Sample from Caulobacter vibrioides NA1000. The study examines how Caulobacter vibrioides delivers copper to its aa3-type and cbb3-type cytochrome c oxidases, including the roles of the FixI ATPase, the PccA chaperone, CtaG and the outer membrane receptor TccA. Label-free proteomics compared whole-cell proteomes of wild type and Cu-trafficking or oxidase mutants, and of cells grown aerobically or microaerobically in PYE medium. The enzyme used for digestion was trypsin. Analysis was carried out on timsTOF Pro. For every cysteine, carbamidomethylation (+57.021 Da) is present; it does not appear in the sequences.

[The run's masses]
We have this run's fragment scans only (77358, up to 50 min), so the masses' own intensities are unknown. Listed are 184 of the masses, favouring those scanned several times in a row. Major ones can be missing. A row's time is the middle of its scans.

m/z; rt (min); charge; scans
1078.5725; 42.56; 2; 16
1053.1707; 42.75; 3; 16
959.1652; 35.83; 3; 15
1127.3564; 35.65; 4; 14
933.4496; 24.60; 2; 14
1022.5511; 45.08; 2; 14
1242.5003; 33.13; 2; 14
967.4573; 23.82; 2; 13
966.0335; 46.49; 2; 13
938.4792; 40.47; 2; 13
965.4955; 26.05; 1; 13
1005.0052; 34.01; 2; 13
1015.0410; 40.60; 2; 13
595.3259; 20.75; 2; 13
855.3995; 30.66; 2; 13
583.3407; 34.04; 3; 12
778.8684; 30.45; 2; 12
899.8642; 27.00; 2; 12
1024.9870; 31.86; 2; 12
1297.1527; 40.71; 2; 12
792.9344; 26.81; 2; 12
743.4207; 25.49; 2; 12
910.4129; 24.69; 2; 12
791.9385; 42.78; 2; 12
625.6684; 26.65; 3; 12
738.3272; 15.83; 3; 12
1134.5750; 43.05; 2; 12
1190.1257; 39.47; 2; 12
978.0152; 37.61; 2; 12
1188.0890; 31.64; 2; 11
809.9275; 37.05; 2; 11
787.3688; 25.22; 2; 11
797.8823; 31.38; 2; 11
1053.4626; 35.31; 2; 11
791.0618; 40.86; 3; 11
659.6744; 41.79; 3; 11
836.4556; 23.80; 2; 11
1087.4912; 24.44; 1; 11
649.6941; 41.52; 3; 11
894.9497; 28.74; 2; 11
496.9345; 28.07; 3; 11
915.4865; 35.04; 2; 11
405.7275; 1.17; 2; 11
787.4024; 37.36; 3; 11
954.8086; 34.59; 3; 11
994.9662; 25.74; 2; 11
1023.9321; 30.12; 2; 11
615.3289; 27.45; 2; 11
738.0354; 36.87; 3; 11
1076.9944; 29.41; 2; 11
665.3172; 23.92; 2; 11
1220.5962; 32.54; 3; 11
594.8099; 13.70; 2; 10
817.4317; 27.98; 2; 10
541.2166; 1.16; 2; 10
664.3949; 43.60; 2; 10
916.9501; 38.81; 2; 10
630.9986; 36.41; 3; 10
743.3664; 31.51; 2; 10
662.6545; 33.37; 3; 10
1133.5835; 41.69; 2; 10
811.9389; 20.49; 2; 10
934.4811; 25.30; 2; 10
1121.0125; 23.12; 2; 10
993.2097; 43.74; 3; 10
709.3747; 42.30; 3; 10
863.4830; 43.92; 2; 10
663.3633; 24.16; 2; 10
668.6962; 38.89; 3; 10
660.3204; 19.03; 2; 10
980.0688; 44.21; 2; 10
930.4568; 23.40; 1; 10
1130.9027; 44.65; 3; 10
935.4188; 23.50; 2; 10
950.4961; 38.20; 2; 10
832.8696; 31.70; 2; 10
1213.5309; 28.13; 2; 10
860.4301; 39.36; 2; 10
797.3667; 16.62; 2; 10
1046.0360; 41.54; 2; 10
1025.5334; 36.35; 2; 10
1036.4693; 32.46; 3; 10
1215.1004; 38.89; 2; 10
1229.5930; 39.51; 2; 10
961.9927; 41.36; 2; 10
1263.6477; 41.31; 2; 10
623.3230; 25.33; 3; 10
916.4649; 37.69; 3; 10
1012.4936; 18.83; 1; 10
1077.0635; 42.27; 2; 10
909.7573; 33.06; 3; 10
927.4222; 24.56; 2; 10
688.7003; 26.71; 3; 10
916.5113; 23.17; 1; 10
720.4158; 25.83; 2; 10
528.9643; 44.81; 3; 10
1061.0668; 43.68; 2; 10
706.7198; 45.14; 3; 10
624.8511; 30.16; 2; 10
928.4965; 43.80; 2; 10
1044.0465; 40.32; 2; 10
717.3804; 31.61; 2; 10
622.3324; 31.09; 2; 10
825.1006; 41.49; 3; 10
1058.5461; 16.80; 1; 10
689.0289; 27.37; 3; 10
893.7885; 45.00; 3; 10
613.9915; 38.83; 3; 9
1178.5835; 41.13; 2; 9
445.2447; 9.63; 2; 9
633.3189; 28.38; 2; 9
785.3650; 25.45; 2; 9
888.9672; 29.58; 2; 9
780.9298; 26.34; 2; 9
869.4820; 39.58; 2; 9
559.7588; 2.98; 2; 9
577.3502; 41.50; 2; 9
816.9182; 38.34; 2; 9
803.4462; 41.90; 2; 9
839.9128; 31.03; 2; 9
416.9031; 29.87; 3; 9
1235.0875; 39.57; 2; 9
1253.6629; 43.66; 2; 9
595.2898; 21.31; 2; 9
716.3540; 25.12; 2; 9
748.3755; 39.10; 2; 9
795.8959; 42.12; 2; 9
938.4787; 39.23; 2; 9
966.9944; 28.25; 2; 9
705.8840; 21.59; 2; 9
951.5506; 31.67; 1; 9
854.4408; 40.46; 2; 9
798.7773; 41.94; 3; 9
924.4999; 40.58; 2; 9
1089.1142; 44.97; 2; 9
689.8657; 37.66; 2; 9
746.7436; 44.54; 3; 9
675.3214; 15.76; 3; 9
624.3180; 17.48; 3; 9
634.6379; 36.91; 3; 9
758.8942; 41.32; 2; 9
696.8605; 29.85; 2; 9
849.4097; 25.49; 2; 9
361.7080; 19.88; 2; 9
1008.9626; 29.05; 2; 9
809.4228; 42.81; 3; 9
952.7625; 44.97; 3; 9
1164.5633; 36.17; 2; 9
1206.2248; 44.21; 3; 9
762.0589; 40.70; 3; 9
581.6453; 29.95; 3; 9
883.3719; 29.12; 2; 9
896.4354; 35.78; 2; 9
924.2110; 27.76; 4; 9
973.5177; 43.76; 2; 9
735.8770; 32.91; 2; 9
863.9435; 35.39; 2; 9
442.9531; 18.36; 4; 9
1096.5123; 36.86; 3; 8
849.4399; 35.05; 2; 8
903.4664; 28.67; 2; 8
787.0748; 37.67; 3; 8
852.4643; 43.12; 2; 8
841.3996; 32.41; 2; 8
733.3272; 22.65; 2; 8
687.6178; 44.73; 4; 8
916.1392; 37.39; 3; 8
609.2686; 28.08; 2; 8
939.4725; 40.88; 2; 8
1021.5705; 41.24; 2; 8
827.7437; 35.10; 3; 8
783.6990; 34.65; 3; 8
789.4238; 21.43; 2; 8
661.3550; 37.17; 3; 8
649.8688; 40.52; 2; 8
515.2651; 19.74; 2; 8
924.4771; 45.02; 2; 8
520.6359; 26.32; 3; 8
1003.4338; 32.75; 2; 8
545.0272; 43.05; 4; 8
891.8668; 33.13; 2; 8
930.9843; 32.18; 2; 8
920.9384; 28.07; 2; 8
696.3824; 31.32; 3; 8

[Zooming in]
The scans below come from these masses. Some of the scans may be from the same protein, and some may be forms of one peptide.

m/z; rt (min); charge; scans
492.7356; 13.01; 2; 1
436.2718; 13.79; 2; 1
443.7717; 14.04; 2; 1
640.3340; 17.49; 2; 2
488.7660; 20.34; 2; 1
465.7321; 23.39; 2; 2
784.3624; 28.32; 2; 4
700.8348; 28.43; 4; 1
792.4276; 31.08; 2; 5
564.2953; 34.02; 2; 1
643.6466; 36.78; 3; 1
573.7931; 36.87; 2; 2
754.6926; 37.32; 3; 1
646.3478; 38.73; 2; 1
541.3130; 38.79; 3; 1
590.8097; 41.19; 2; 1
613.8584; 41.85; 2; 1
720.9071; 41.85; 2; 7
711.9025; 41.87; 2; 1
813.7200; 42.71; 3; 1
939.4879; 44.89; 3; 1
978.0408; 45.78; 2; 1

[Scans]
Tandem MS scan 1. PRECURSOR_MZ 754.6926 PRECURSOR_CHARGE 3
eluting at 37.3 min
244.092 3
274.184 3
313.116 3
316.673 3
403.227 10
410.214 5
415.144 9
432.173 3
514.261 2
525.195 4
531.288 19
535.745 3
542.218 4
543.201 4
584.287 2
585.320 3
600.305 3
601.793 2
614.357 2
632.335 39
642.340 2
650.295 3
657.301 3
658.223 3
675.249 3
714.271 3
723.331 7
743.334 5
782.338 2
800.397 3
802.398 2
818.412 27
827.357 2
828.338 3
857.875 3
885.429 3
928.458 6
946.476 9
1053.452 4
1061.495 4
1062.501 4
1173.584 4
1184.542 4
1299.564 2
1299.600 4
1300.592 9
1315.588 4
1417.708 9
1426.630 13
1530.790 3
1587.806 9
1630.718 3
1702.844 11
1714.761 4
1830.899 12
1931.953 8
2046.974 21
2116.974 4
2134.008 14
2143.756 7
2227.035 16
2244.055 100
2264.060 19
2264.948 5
Fragment annotation: 274.184 [y2], 403.227 [y3], 531.288 [y4], 632.335 [y5], 316.673 [y5 2+], 818.412 [y6], 946.476 [y7], 1061.495 [y8], 1417.708 [y11], 1530.790 [y12], 1587.806 [y13], 1702.844 [y14], 1830.899 [y15], 1931.953 [y16], 2046.974 [y17], 2134.008 [y18], 432.173 [b4], 675.249 [b6], 1630.718 [b14], 514.261 [y4-NH3], 800.397 [y6-H2O], 928.458 [y7-H2O], 2116.974 [y18-NH3], 313.116 [b3-H2O], 415.144 [b4-NH3], 542.218 [b5-H2O], 543.201 [b5-NH3], 658.223 [b6-NH3], 714.271 [b7-H2O], 827.357 [b8-H2O], 828.338 [b8-NH3], 535.745 [b10-H2O 2+], 1184.542 [b11-NH3], 1299.564 [b12-NH3], 650.295 [b12-NH3 2+], 1426.630 [b13-H2O], 1714.761 [b15-NH3], 857.875 [b15-NH3 2+], 244.092 [internal-QD], 1062.501 [y8 13C]
Suggested sequence: QSDTQDGIKDLDQWTQEVR
Confidence in the match: high, 99%

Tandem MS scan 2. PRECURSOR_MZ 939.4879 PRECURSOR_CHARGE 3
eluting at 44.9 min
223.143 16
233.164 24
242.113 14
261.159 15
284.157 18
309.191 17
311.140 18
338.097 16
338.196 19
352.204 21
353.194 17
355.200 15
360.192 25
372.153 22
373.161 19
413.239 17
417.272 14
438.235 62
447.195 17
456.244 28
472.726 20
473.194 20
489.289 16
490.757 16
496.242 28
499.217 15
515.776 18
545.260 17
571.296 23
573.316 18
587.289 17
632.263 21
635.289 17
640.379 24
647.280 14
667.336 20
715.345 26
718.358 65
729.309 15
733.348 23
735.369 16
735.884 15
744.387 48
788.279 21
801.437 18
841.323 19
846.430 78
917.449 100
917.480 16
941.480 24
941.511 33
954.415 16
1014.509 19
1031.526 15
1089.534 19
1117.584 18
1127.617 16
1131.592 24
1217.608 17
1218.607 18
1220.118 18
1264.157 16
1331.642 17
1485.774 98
Fragment annotation: none made
Suggested sequence: no reliable match

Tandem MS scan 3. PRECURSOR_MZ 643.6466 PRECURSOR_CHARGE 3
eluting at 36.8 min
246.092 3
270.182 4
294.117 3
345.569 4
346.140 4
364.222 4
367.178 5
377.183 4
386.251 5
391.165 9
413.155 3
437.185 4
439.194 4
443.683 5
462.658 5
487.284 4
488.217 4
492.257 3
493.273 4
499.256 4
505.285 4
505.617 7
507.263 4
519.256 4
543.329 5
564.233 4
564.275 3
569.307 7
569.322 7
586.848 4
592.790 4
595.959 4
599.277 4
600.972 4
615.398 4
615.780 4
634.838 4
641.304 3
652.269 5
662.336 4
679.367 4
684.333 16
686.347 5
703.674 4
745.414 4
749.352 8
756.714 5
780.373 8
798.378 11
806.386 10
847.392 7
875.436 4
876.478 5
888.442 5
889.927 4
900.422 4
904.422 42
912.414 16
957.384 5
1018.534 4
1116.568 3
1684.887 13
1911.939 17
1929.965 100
Fragment annotation: 569.307 [y5], 684.333 [y6], 847.392 [y7], 904.422 [y8], 798.378 [b8], 912.414 [b9], 592.790 [y11-H2O 2+], 780.373 [b8-H2O]
Suggested sequence: YKGYGASANIGYDFGFAK
Confidence in the match: fairly high, 90%

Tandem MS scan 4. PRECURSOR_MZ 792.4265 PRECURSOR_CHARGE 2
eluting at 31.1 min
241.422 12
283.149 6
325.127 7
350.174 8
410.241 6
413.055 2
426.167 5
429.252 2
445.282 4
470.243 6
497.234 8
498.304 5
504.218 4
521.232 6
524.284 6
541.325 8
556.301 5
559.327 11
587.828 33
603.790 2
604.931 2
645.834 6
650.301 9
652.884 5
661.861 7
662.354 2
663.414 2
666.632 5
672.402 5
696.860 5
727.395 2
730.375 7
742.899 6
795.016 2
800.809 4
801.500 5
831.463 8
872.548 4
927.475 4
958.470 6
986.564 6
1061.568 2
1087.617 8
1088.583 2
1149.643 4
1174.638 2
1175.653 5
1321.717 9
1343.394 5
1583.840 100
Fragment annotation: 445.282 [y5], 559.327 [y6], 672.402 [y7], 986.564 [y10], 1087.617 [y11], 1174.638 [y12], 587.828 [y12 2+], 1321.717 [y13], 742.899 [y14 2+], 497.234 [b4], 1583.840 [prec]
Suggested sequence: VYFSTDAKINGGALK
Confidence in the match: high, 99%

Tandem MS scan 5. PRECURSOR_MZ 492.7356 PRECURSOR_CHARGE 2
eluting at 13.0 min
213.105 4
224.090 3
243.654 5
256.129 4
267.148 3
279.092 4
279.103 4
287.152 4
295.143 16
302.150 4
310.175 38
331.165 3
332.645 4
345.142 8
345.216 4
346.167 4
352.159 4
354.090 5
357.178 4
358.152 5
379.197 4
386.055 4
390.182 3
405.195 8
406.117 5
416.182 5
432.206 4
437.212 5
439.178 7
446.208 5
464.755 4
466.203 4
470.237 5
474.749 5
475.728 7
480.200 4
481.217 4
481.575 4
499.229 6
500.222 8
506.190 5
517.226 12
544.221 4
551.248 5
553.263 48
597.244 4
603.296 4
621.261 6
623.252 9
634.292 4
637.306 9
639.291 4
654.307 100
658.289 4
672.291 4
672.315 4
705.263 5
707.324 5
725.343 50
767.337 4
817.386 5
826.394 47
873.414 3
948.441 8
Fragment annotation: 310.175 [y2], 553.263 [y5], 654.307 [y6], 725.343 [y7], 826.394 [y8], 331.165 [b4], 432.206 [b5], 707.324 [y7-H2O], 345.142 [internal-TGAD]
Suggested sequence: GTTATGADYK
Confidence in the match: high, 99%

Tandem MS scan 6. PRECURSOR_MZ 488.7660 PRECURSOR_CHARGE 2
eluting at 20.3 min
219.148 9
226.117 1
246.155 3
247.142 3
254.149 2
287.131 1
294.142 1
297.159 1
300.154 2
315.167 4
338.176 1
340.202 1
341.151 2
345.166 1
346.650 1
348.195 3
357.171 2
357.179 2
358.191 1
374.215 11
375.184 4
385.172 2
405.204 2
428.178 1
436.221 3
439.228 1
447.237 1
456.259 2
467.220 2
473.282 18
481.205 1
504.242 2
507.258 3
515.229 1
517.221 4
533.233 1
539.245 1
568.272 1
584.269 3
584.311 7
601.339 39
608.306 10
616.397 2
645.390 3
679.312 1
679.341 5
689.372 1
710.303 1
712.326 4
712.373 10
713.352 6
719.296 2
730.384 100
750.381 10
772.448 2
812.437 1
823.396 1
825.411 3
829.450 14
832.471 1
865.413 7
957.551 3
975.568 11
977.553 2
Fragment annotation: 246.155 [y2], 374.215 [y3], 473.282 [y4], 601.339 [y5], 730.384 [y6], 829.450 [y7], 247.142 [b2], 504.242 [b4], 456.259 [y4-NH3], 584.311 [y5-NH3], 712.373 [y6-H2O], 357.179 [y6-NH3 2+], 713.352 [b6-H2O], 219.148 [a2], 348.195 [a3]
Suggested sequence: FVEQVQAR
Confidence in the match: high, 99%
Probably co-isolated: LDAATASMAK, 2+, precursor 489.75. Ions: 300.154 [b3], 436.221 [y4], 507.258 [y5], 608.306 [y6], 679.341 [y7], 750.381 [y8]

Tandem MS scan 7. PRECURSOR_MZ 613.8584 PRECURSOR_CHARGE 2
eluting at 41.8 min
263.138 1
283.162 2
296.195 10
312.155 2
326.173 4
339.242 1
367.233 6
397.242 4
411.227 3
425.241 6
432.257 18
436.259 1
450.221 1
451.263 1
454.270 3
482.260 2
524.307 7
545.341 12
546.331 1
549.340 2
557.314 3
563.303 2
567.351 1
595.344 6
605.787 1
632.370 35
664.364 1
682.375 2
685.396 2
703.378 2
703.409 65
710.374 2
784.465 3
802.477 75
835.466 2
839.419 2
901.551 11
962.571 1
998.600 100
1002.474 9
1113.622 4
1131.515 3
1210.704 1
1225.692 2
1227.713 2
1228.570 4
Fragment annotation: 432.257 [y4], 545.341 [y5], 632.370 [y6], 703.409 [y7], 802.477 [y8], 901.551 [y9], 998.600 [y10], 1113.622 [y11], 557.314 [y11 2+], 326.173 [b3], 425.241 [b4], 524.307 [b5], 595.344 [b6], 682.375 [b7], 685.396 [y7-H2O], 784.465 [y8-H2O], 664.364 [b7-H2O], 397.242 [a4], 567.351 [a6], 296.195 [internal-PVV], 312.155 [internal-DPV], 367.233 [internal-PVVA], 411.227 [internal-DPVV]
Suggested sequence: LDPVVASIGLSR
Confidence in the match: high, 99%

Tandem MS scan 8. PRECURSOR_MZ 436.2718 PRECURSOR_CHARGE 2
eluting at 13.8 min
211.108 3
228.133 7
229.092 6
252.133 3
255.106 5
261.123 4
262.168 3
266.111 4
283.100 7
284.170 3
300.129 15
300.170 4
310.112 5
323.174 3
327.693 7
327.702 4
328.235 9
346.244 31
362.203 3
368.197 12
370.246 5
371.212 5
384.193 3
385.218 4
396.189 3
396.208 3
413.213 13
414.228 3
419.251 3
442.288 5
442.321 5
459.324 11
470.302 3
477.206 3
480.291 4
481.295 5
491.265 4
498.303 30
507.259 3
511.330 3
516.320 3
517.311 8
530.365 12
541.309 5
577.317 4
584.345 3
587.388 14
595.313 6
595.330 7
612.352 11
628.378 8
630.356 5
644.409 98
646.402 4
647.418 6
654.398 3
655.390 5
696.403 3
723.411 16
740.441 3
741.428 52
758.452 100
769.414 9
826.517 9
Fragment annotation: 346.244 [y3], 459.324 [y4], 530.365 [y5], 587.388 [y6], 644.409 [y7], 758.452 [y8], 228.133 [b2], 413.213 [b5], 654.398 [b7], 327.702 [b7 2+], 328.235 [y3-H2O], 741.428 [y8-NH3], 371.212 [y8-NH3 2+], 211.108 [b2-NH3], 396.189 [b5-NH3], 385.218 [a5], 229.092 [internal-NGG], 300.129 [internal-NGGA], 370.246 [internal-GALK]
Suggested sequence: INGGALKAK
Confidence in the match: high, 99%

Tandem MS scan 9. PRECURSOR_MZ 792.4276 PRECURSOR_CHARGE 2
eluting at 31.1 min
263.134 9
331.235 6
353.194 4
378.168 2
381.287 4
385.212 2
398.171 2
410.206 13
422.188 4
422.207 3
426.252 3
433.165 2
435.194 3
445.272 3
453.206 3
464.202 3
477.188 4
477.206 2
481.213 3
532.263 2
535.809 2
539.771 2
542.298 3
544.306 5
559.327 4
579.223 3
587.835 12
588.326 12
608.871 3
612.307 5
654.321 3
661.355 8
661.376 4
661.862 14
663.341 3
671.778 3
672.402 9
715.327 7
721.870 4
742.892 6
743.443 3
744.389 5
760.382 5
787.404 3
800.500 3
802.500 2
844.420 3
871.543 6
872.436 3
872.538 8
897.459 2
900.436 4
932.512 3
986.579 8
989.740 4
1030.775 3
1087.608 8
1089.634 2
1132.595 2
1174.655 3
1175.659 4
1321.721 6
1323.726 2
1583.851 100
Same precursor as scan 4 and at about the same time. Recurring here: scan 4's y6, y7, y10, y11, y12, y12 2+, y13 and y14 2+.
Fragment annotation: 331.235 [y3], 445.272 [y5], 559.327 [y6], 672.402 [y7], 800.500 [y8], 871.543 [y9], 986.579 [y10], 1087.608 [y11], 544.306 [y11 2+], 1174.655 [y12], 587.835 [y12 2+], 1321.721 [y13], 661.355 [y13 2+], 742.892 [y14 2+], 263.134 [b2], 410.206 [b3], 542.298 [y6-NH3], 654.321 [b13-NH3 2+], 1583.851 [prec], 398.171 [internal-YFS], 1175.659 [y12 13C]
Suggested sequence: VYFSTDAKINGGALK
Confidence in the match: high, 99%

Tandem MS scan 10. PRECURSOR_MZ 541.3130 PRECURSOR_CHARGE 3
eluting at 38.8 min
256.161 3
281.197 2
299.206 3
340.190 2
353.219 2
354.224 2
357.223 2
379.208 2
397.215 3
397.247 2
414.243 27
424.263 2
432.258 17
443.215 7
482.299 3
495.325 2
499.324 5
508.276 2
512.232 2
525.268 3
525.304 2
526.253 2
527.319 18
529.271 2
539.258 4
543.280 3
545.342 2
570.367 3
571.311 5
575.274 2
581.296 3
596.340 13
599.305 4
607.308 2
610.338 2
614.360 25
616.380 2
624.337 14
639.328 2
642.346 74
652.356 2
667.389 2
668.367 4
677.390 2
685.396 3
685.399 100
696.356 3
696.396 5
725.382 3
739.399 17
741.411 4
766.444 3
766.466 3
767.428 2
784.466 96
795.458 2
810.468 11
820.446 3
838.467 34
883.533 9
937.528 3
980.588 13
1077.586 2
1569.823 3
Compared with scan 7, this peptide measures about 395.21 Da heavier. The peaks in common include that scan's y4 and y5. Moved by the same mass: scan 7's b7 to 1077.586 (b11 here).
Fragment annotation: 432.258 [y4], 545.342 [y5], 614.360 [y6], 685.399 [y7], 784.466 [y8], 883.533 [y9], 980.588 [y10], 299.206 [b3], 527.319 [b5], 642.346 [b6], 739.399 [b7], 838.467 [b8], 937.528 [b9], 1077.586 [b11], 357.223 [y3-H2O], 414.243 [y4-H2O], 667.389 [y7-H2O], 668.367 [y7-NH3], 766.466 [y8-H2O], 596.340 [y12-NH3 2+], 281.197 [b3-H2O], 624.337 [b6-H2O], 820.446 [b8-H2O], 499.324 [a5], 810.468 [a8], 353.219 [internal-VAS(-18.01)I], 443.215 [internal-VDLD]
Suggested sequence: AKVDLDPVVAS(-18.01)IGLSR
Confidence in the match: fairly high, 85%
Next best: another sequence or form - very low, 15%

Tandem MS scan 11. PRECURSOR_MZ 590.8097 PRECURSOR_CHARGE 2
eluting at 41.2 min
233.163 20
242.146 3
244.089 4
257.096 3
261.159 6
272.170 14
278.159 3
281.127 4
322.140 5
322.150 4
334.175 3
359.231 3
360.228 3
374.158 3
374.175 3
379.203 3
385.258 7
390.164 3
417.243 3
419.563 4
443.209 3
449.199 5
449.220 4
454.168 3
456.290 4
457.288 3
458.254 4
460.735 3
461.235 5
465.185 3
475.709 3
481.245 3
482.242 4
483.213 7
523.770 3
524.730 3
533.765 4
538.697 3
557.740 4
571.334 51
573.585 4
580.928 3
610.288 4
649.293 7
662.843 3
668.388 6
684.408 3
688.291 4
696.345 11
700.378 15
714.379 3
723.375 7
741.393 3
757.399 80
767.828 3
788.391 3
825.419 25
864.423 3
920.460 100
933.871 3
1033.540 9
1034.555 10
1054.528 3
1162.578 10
Fragment annotation: 272.170 [y2], 385.258 [y3], 571.334 [y4], 700.378 [y5], 757.399 [y6], 379.203 [y6 2+], 920.460 [y7], 460.735 [y7 2+], 1033.540 [y8], 261.159 [b2], 481.245 [b4], 610.288 [b5], 233.163 [a2], 334.175 [internal-LYG]
Suggested sequence: FLYGEWLPR
Confidence in the match: high, 99%

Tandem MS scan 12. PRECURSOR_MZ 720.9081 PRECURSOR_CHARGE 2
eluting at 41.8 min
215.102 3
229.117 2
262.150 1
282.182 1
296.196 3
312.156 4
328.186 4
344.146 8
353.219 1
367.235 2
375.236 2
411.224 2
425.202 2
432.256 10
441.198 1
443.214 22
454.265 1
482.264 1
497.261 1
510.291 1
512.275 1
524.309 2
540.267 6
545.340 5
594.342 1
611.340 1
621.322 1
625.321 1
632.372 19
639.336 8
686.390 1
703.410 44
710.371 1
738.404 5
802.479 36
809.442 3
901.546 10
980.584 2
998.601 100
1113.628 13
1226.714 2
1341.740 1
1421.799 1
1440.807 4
Compared with scan 7, the neutral mass is about 214.10 Da heavier. Recurring here: scan 7's y4, y5, y6, y7, y8, y9, y10 and y11. Shifted by that mass: that scan's b3 to 540.267 (b5 here), b4 to 639.336 (b6 here), b5 to 738.404 (b7 here), b6 to 809.442 (b8 here).
Fragment annotation: 262.150 [y2], 375.236 [y3], 432.256 [y4], 545.340 [y5], 632.372 [y6], 703.410 [y7], 802.479 [y8], 901.546 [y9], 998.601 [y10], 1113.628 [y11], 1226.714 [y12], 1341.740 [y13], 215.102 [b2], 328.186 [b3], 443.214 [b4], 540.267 [b5], 639.336 [b6], 738.404 [b7], 809.442 [b8], 686.390 [y7-NH3], 980.584 [y10-H2O], 425.202 [b4-H2O], 621.322 [b6-H2O], 512.275 [a5], 611.340 [a6], 1440.807 [prec], 229.117 [internal-DL], 296.196 [internal-PVV], 312.156 [internal-DPV], 344.146 [internal-DLD], 367.235 [internal-PVVA], 411.224 [internal-DPVV], 441.198 [internal-DLDP], 454.265 [internal-PVVAS]
Suggested sequence: VDLDPVVASIGLSR
Confidence in the match: high, 99%

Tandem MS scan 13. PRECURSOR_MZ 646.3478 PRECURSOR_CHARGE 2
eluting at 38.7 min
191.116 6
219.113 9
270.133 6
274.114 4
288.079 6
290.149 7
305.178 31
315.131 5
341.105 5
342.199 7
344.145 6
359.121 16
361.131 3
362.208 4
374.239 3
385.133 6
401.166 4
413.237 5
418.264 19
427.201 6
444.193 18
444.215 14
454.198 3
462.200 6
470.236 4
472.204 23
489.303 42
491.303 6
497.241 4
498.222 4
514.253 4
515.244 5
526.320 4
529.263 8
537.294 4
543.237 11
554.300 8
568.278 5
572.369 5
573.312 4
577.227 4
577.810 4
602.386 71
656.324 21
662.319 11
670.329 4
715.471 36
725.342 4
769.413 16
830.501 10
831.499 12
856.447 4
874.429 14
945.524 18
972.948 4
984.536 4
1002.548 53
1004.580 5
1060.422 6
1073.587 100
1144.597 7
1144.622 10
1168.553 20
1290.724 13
Fragment annotation: 305.178 [y3], 418.264 [y4], 489.303 [y5], 602.386 [y6], 715.471 [y7], 830.501 [y8], 945.524 [y9], 1002.548 [y10], 1073.587 [y11], 537.294 [y11 2+], 1144.622 [y12], 219.113 [b2], 290.149 [b3], 462.200 [b5], 577.227 [b6], 874.429 [b9], 984.536 [y10-H2O], 444.193 [b5-H2O], 191.116 [a2], 315.131 [internal-AAGD], 344.145 [internal-DDI], 359.121 [internal-AGDD], 401.166 [internal-GDDI], 413.237 [internal-DILA]
Suggested sequence: FAAGDDILALSAK
Confidence in the match: high, 99%

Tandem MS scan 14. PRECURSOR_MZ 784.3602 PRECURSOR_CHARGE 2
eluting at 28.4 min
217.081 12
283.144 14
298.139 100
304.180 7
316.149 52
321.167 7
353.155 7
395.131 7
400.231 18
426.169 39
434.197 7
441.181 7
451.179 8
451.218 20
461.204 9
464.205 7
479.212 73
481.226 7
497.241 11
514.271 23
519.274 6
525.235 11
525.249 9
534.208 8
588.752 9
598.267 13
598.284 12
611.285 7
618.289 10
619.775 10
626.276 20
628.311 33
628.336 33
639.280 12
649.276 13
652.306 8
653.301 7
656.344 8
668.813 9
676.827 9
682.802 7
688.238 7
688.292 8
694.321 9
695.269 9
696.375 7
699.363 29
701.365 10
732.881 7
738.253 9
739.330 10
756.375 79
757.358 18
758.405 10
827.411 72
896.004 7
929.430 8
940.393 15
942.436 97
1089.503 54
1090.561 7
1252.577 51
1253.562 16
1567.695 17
Fragment annotation: 400.231 [y3], 514.271 [y4], 628.311 [y5], 699.363 [y6], 756.375 [y7], 827.411 [y8], 942.436 [y9], 1089.503 [y10], 1252.577 [y11], 217.081 [b2], 316.149 [b3], 479.212 [b4], 626.276 [b5], 940.393 [b9], 497.241 [y4-NH3], 611.285 [y5-NH3], 298.139 [b3-H2O], 461.204 [b4-H2O], 451.218 [a4], 598.284 [a5], 525.235 [internal-VYFD]
Suggested sequence: DTVYFDAGANNPQR
Confidence in the match: high, 99%

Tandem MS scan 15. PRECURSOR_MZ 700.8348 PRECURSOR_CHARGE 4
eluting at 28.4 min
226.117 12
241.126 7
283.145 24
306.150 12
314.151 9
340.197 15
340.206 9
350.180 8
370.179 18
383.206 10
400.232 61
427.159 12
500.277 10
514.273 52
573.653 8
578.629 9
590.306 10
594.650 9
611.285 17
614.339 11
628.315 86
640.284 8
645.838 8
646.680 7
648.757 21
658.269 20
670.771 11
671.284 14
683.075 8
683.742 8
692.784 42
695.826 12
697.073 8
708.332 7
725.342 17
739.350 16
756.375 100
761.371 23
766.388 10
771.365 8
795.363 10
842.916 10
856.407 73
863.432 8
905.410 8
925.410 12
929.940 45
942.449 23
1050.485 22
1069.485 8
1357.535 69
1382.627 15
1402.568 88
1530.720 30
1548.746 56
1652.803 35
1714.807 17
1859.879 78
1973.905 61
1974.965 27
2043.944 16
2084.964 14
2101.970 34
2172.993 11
Relative to scan 14, the neutral mass is about 1232.60 Da heavier. Shared peaks include scan 14's y3, y4, y5, y7 and y9. Moved by the same mass: that scan's b3 to 1548.746 (b14 here), b9 to 2172.993 (b20 here).
Fragment annotation: 400.232 [y3], 514.273 [y4], 628.315 [y5], 350.180 [y6 2+], 756.375 [y7], 942.449 [y9], 500.277 [b5], 725.342 [b13 2+], 1548.746 [b14], 856.407 [b15 2+], 929.940 [b16 2+], 1973.905 [b17], 2101.970 [b19], 2172.993 [b20], 383.206 [y3-NH3], 611.285 [y5-NH3], 306.150 [y5-NH3 2+], 739.350 [y7-NH3], 925.410 [y9-NH3], 1530.720 [b14-H2O], 226.117 [internal-PQ]
Suggested sequence: GSNKLNANYDRDTVYFDAGANNPQR
Confidence in the match: fairly high, 90%

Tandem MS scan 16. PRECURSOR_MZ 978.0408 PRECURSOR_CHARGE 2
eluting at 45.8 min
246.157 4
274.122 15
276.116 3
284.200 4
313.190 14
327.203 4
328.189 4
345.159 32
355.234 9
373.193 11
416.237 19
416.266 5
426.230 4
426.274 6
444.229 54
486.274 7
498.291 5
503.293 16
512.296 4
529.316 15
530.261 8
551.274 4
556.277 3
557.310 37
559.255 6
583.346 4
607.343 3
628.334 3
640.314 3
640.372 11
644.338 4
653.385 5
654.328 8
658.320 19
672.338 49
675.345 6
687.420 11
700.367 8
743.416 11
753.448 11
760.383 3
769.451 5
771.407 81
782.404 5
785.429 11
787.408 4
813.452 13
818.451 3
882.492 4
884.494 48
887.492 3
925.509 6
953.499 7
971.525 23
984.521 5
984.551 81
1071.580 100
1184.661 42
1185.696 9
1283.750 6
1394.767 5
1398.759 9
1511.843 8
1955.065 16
Fragment annotation: 246.157 [y2], 416.266 [y4], 503.293 [y5], 687.420 [y7], 887.492 [y9], 984.551 [y10], 1071.580 [y11], 1184.661 [y12], 1283.750 [y13], 1398.759 [y14], 1511.843 [y15], 274.122 [b3], 345.159 [b4], 444.229 [b5], 557.310 [b6], 672.338 [b7], 771.407 [b8], 884.494 [b9], 971.525 [b10], 486.274 [y5-NH3], 654.328 [b7-H2O], 953.499 [b10-H2O], 529.316 [a6], 743.416 [a8], 1955.065 [prec], 328.189 [internal-VLD], 373.193 [internal-AMAV]
Suggested sequence: AAMAVLDVLSPAELASAVAR
Confidence in the match: high, 99%

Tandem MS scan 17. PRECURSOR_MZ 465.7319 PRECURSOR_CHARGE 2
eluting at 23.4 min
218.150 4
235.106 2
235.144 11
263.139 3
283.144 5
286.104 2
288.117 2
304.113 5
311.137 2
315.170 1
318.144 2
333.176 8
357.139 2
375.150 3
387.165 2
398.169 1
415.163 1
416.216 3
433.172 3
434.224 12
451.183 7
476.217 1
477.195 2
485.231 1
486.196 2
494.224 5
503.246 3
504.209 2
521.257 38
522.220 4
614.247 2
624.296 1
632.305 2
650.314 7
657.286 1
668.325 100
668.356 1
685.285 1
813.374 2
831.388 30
Relative to scan 4, the neutral mass is about 653.39 Da lighter. Shifted by that mass: scan 4's y10 to 333.176 (y3 here), y11 to 434.224 (y4 here), y12 to 521.257 (y5 here), y13 to 668.325 (y6 here).
Fragment annotation: 218.150 [y2], 333.176 [y3], 434.224 [y4], 521.257 [y5], 668.325 [y6], 831.388 [y7], 263.139 [b2], 315.170 [y3-H2O], 416.216 [y4-H2O], 503.246 [y5-H2O], 650.314 [y6-H2O], 813.374 [y7-H2O], 235.144 [a2], 235.106 [internal-FS], 283.144 [internal-YF-CO], 286.104 [internal-STD-H2O], 288.117 [internal-TDA], 304.113 [internal-STD], 311.137 [internal-YF], 375.150 [internal-STDA], 398.169 [internal-YFS], 451.183 [internal-FSTD]
Suggested sequence: VYFSTDAK
Confidence in the match: high, 99%

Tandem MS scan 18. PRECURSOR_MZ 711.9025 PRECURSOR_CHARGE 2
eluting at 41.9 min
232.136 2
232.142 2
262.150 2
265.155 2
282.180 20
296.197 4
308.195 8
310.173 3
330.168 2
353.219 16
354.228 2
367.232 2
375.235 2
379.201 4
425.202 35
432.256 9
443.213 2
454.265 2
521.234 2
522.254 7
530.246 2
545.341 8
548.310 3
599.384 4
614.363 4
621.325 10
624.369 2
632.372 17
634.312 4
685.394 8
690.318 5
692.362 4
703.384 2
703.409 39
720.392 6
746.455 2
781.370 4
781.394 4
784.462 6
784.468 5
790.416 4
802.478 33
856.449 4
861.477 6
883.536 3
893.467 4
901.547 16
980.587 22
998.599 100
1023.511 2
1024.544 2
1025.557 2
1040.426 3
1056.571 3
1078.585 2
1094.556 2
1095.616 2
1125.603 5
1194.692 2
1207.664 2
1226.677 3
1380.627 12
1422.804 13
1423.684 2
Relative to scan 12, the neutral mass is about 18.01 Da lighter. Shared peaks include that scan's y3, y4, y5, y6, y7, y8, y9 and y10. Moved by the same mass: scan 12's b4 to 425.202, b5 to 522.254, b6 to 621.325, b7 to 720.392, y11 to 1095.616.
Fragment annotation: 262.150 [y2], 375.235 [y3], 432.256 [y4], 545.341 [y5], 632.372 [y6], 703.409 [y7], 802.478 [y8], 901.547 [y9], 998.599 [y10], 1095.616 [y11], 548.310 [y11 2+], 425.202 [b4], 522.254 [b5], 621.325 [b6], 720.392 [b7], 614.363 [y6-H2O], 685.394 [y7-H2O], 784.468 [y8-H2O], 883.536 [y9-H2O], 980.587 [y10-H2O], 1078.585 [y11-NH3], 310.173 [b3-H2O], 703.384 [prec-NH3 2+], 296.197 [internal-PVV], 367.232 [internal-PVVA], 454.265 [internal-PVVAS]
Suggested sequence: VDLD(-18.01)PVVASIGLSR
Confidence in the match: fairly high, 85%
Next best: another sequence or form - very low, 15%

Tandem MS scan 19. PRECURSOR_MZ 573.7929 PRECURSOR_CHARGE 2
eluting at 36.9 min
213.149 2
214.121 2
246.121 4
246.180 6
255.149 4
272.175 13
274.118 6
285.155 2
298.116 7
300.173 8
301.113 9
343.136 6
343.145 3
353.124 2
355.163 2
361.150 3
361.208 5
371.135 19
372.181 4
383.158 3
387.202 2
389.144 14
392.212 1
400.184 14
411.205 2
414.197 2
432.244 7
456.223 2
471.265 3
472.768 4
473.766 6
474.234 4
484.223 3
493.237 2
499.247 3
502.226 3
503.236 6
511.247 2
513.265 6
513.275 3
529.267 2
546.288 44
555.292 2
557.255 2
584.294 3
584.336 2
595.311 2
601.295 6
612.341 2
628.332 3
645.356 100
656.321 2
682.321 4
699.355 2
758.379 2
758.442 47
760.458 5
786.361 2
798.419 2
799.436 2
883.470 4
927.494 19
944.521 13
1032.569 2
Fragment annotation: 246.180 [y2], 361.208 [y3], 432.244 [y4], 546.288 [y5], 645.356 [y6], 758.442 [y7], 944.521 [y8], 472.768 [y8 2+], 389.144 [b3], 502.226 [b4], 601.295 [b5], 529.267 [y5-NH3], 628.332 [y6-NH3], 927.494 [y8-NH3], 371.135 [b3-H2O], 484.223 [b4-H2O], 361.150 [a3], 474.234 [a4], 246.121 [internal-SW-CO], 272.175 [internal-WL-CO], 274.118 [internal-SW], 285.155 [internal-VNA], 300.173 [internal-WL], 301.113 [internal-NAD], 387.202 [internal-SWL], 400.184 [internal-VNAD]
Suggested sequence: N(+0.98)SWLVNADVK
Confidence in the match: high, 98%

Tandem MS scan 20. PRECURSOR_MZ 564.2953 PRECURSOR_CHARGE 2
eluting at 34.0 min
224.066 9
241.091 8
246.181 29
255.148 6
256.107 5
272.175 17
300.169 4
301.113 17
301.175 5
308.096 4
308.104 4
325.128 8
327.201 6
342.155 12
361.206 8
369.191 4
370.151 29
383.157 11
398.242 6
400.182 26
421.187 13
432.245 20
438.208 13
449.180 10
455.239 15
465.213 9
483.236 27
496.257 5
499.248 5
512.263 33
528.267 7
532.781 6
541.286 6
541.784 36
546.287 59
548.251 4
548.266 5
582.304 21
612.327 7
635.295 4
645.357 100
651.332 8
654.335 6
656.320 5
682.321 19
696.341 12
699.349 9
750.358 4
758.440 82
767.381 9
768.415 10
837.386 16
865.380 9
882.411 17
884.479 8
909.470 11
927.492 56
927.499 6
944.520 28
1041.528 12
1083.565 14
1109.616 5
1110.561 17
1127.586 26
Compared with scan 19, this peptide measures about 19.00 Da lighter. Shared peaks include that scan's y2, y3, y4, y5, y6, y7 and y8. Shifted by that mass: that scan's b3 to 370.151, b4 to 483.236, b5 to 582.304.
Fragment annotation: 246.181 [y2], 361.206 [y3], 432.245 [y4], 546.287 [y5], 645.357 [y6], 758.440 [y7], 944.520 [y8], 370.151 [b3], 483.236 [b4], 582.304 [b5], 696.341 [b6], 767.381 [b7], 882.411 [b8], 927.492 [y8-NH3], 750.358 [b7-NH3], 865.380 [b8-NH3], 342.155 [a3], 455.239 [a4], 1127.586 [prec], 256.107 [internal-S(-18.01)W], 272.175 [internal-WL-CO], 300.169 [internal-WL], 301.113 [internal-NAD], 327.201 [internal-LVN], 369.191 [internal-S(-18.01)WL], 398.242 [internal-LVNA], 400.182 [internal-VNAD]
Suggested sequence: NS(-18.01)WLVNADVK
Confidence in the match: fairly high, 90%

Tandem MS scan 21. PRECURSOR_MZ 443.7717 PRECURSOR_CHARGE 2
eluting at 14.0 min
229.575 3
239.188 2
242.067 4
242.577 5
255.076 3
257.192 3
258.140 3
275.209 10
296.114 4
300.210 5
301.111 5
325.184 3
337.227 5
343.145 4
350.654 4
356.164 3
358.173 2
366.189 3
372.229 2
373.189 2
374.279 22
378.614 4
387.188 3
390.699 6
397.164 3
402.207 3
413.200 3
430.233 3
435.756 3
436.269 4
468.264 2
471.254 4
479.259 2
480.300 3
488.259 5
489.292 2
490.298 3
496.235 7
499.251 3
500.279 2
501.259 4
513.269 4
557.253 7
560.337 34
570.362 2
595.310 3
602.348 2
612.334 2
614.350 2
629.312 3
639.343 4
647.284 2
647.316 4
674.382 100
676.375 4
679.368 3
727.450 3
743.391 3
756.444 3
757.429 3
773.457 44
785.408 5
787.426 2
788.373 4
Fragment annotation: 275.209 [y2], 374.279 [y3], 560.337 [y5], 674.382 [y6], 773.457 [y7], 513.269 [b5], 612.334 [b6], 496.235 [b5-NH3], 595.310 [b6-NH3]
Suggested sequence: LVNADVKK
Confidence in the match: fairly high, 95%

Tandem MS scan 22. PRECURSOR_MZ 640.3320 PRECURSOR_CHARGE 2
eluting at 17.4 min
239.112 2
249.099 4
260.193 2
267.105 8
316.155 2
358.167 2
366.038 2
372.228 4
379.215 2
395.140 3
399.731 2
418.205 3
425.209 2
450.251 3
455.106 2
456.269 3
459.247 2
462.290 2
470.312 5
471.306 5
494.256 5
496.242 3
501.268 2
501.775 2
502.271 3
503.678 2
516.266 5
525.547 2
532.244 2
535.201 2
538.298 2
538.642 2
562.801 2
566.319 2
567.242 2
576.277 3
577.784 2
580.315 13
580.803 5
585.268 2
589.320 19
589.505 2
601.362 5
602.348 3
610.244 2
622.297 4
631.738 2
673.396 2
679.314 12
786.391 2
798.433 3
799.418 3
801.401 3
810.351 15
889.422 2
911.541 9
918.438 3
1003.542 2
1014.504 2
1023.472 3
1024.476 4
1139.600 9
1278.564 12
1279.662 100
Fragment annotation: 418.205 [y3], 622.297 [y5], 679.314 [y6], 810.351 [y7], 1023.472 [y9], 576.277 [y10 2+], 470.312 [b4], 1279.662 [prec], 1024.476 [y9 13C]
Suggested sequence: KKNVMGGFNER
Confidence in the match: fairly high, 90%

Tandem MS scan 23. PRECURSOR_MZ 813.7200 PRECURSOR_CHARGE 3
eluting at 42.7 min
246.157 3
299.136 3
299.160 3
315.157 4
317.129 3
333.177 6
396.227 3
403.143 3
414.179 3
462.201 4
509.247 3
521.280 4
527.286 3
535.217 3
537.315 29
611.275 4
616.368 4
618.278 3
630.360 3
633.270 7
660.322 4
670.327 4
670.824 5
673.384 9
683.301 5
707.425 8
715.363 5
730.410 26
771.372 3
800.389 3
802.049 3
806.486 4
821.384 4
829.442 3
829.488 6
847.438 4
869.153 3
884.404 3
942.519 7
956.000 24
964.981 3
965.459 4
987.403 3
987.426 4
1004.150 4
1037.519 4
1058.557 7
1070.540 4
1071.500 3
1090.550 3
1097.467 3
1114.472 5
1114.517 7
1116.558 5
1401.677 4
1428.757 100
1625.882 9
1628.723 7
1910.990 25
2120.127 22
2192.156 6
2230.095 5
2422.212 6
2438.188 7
Fragment annotation: 333.177 [y3], 616.368 [y6], 673.384 [y7], 730.410 [y8], 829.488 [y9], 1058.557 [y12], 299.136 [b4-H2O], 462.201 [b5-H2O]
Suggested sequence: ASASYGSFNTFTFDGGVGGALVEGK
Confidence in the match: fairly high, 90%
Probably co-isolated: M(+15.99)LGQFDLVGIPPAPR, 2+, precursor 813.94. Ions: 537.315 [y5], 707.425 [y7], 806.486 [y8], 821.384 [b7]

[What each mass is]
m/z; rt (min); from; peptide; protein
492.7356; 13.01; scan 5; GTTATGADYK; Glutathione S-transferase (A0A0H3CAN7)
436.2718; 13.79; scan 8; INGGALKAK; ompW
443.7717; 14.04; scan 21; LVNADVKK; ompW
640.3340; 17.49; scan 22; KKNVMGGFNER; TonB-dependent receptor (A0A0H3C9P0)
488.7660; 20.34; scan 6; FVEQVQAR; Glutathione S-transferase (A0A0H3CAN7)
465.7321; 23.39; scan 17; VYFSTDAK; ompW
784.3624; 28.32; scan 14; DTVYFDAGANNPQR; TonB-dependent receptor (A0A0H3C9P0)
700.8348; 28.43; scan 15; GSNKLNANYDRDTVYFDAGANNPQR; TonB-dependent receptor (A0A0H3C9P0)
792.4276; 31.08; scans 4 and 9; VYFSTDAKINGGALK; ompW
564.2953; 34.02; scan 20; NS(-18.01)WLVNADVK; ompW
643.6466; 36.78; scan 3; YKGYGASANIGYDFGFAK; TonB-dependent receptor (A0A0H3C9P0)
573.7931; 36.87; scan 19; N(+0.98)SWLVNADVK; ompW
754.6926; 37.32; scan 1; QSDTQDGIKDLDQWTQEVR; TonB-dependent receptor (A0A0H3C9P0)
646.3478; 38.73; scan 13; FAAGDDILALSAK; TonB-dependent receptor (A0A0H3C9P0)
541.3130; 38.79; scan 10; AKVDLDPVVAS(-18.01)IGLSR; ompW
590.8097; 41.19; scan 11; FLYGEWLPR; AraC-family transcriptional regulator (A0A0H3CCK2)
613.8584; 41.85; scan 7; LDPVVASIGLSR; ompW
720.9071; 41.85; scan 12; VDLDPVVASIGLSR; ompW
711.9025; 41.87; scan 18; VDLD(-18.01)PVVASIGLSR; ompW
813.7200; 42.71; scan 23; ASASYGSFNTFTFDGGVGGALVEGK; TonB-dependent receptor (A0A0H3C9P0)
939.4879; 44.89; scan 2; unknown; -
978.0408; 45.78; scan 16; AAMAVLDVLSPAELASAVAR; ruvA

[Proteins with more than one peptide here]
- Scans 1, 3, 13, 14, 15, 22 and 23: 7 peptides of TonB-dependent receptor (CCNA_02048, A0A0H3C9P0). These scans cover residues 71-83, 178-202, 225-235, 275-317 and 349-367 of its 726 residues.
- Scans 4, 7, 8, 9, 10, 12, 17, 18, 19, 20 and 21: 8 peptides of OmpW family outer membrane cation channel (ompW, A0A0H3C811). These scans cover residues 171-212 of its 214 residues.
- Scans 5 and 6: 2 peptides of Glutathione S-transferase (CCNA_03068, A0A0H3CAN7). These scans cover residues 35-44 and 183-190 of its 209 residues.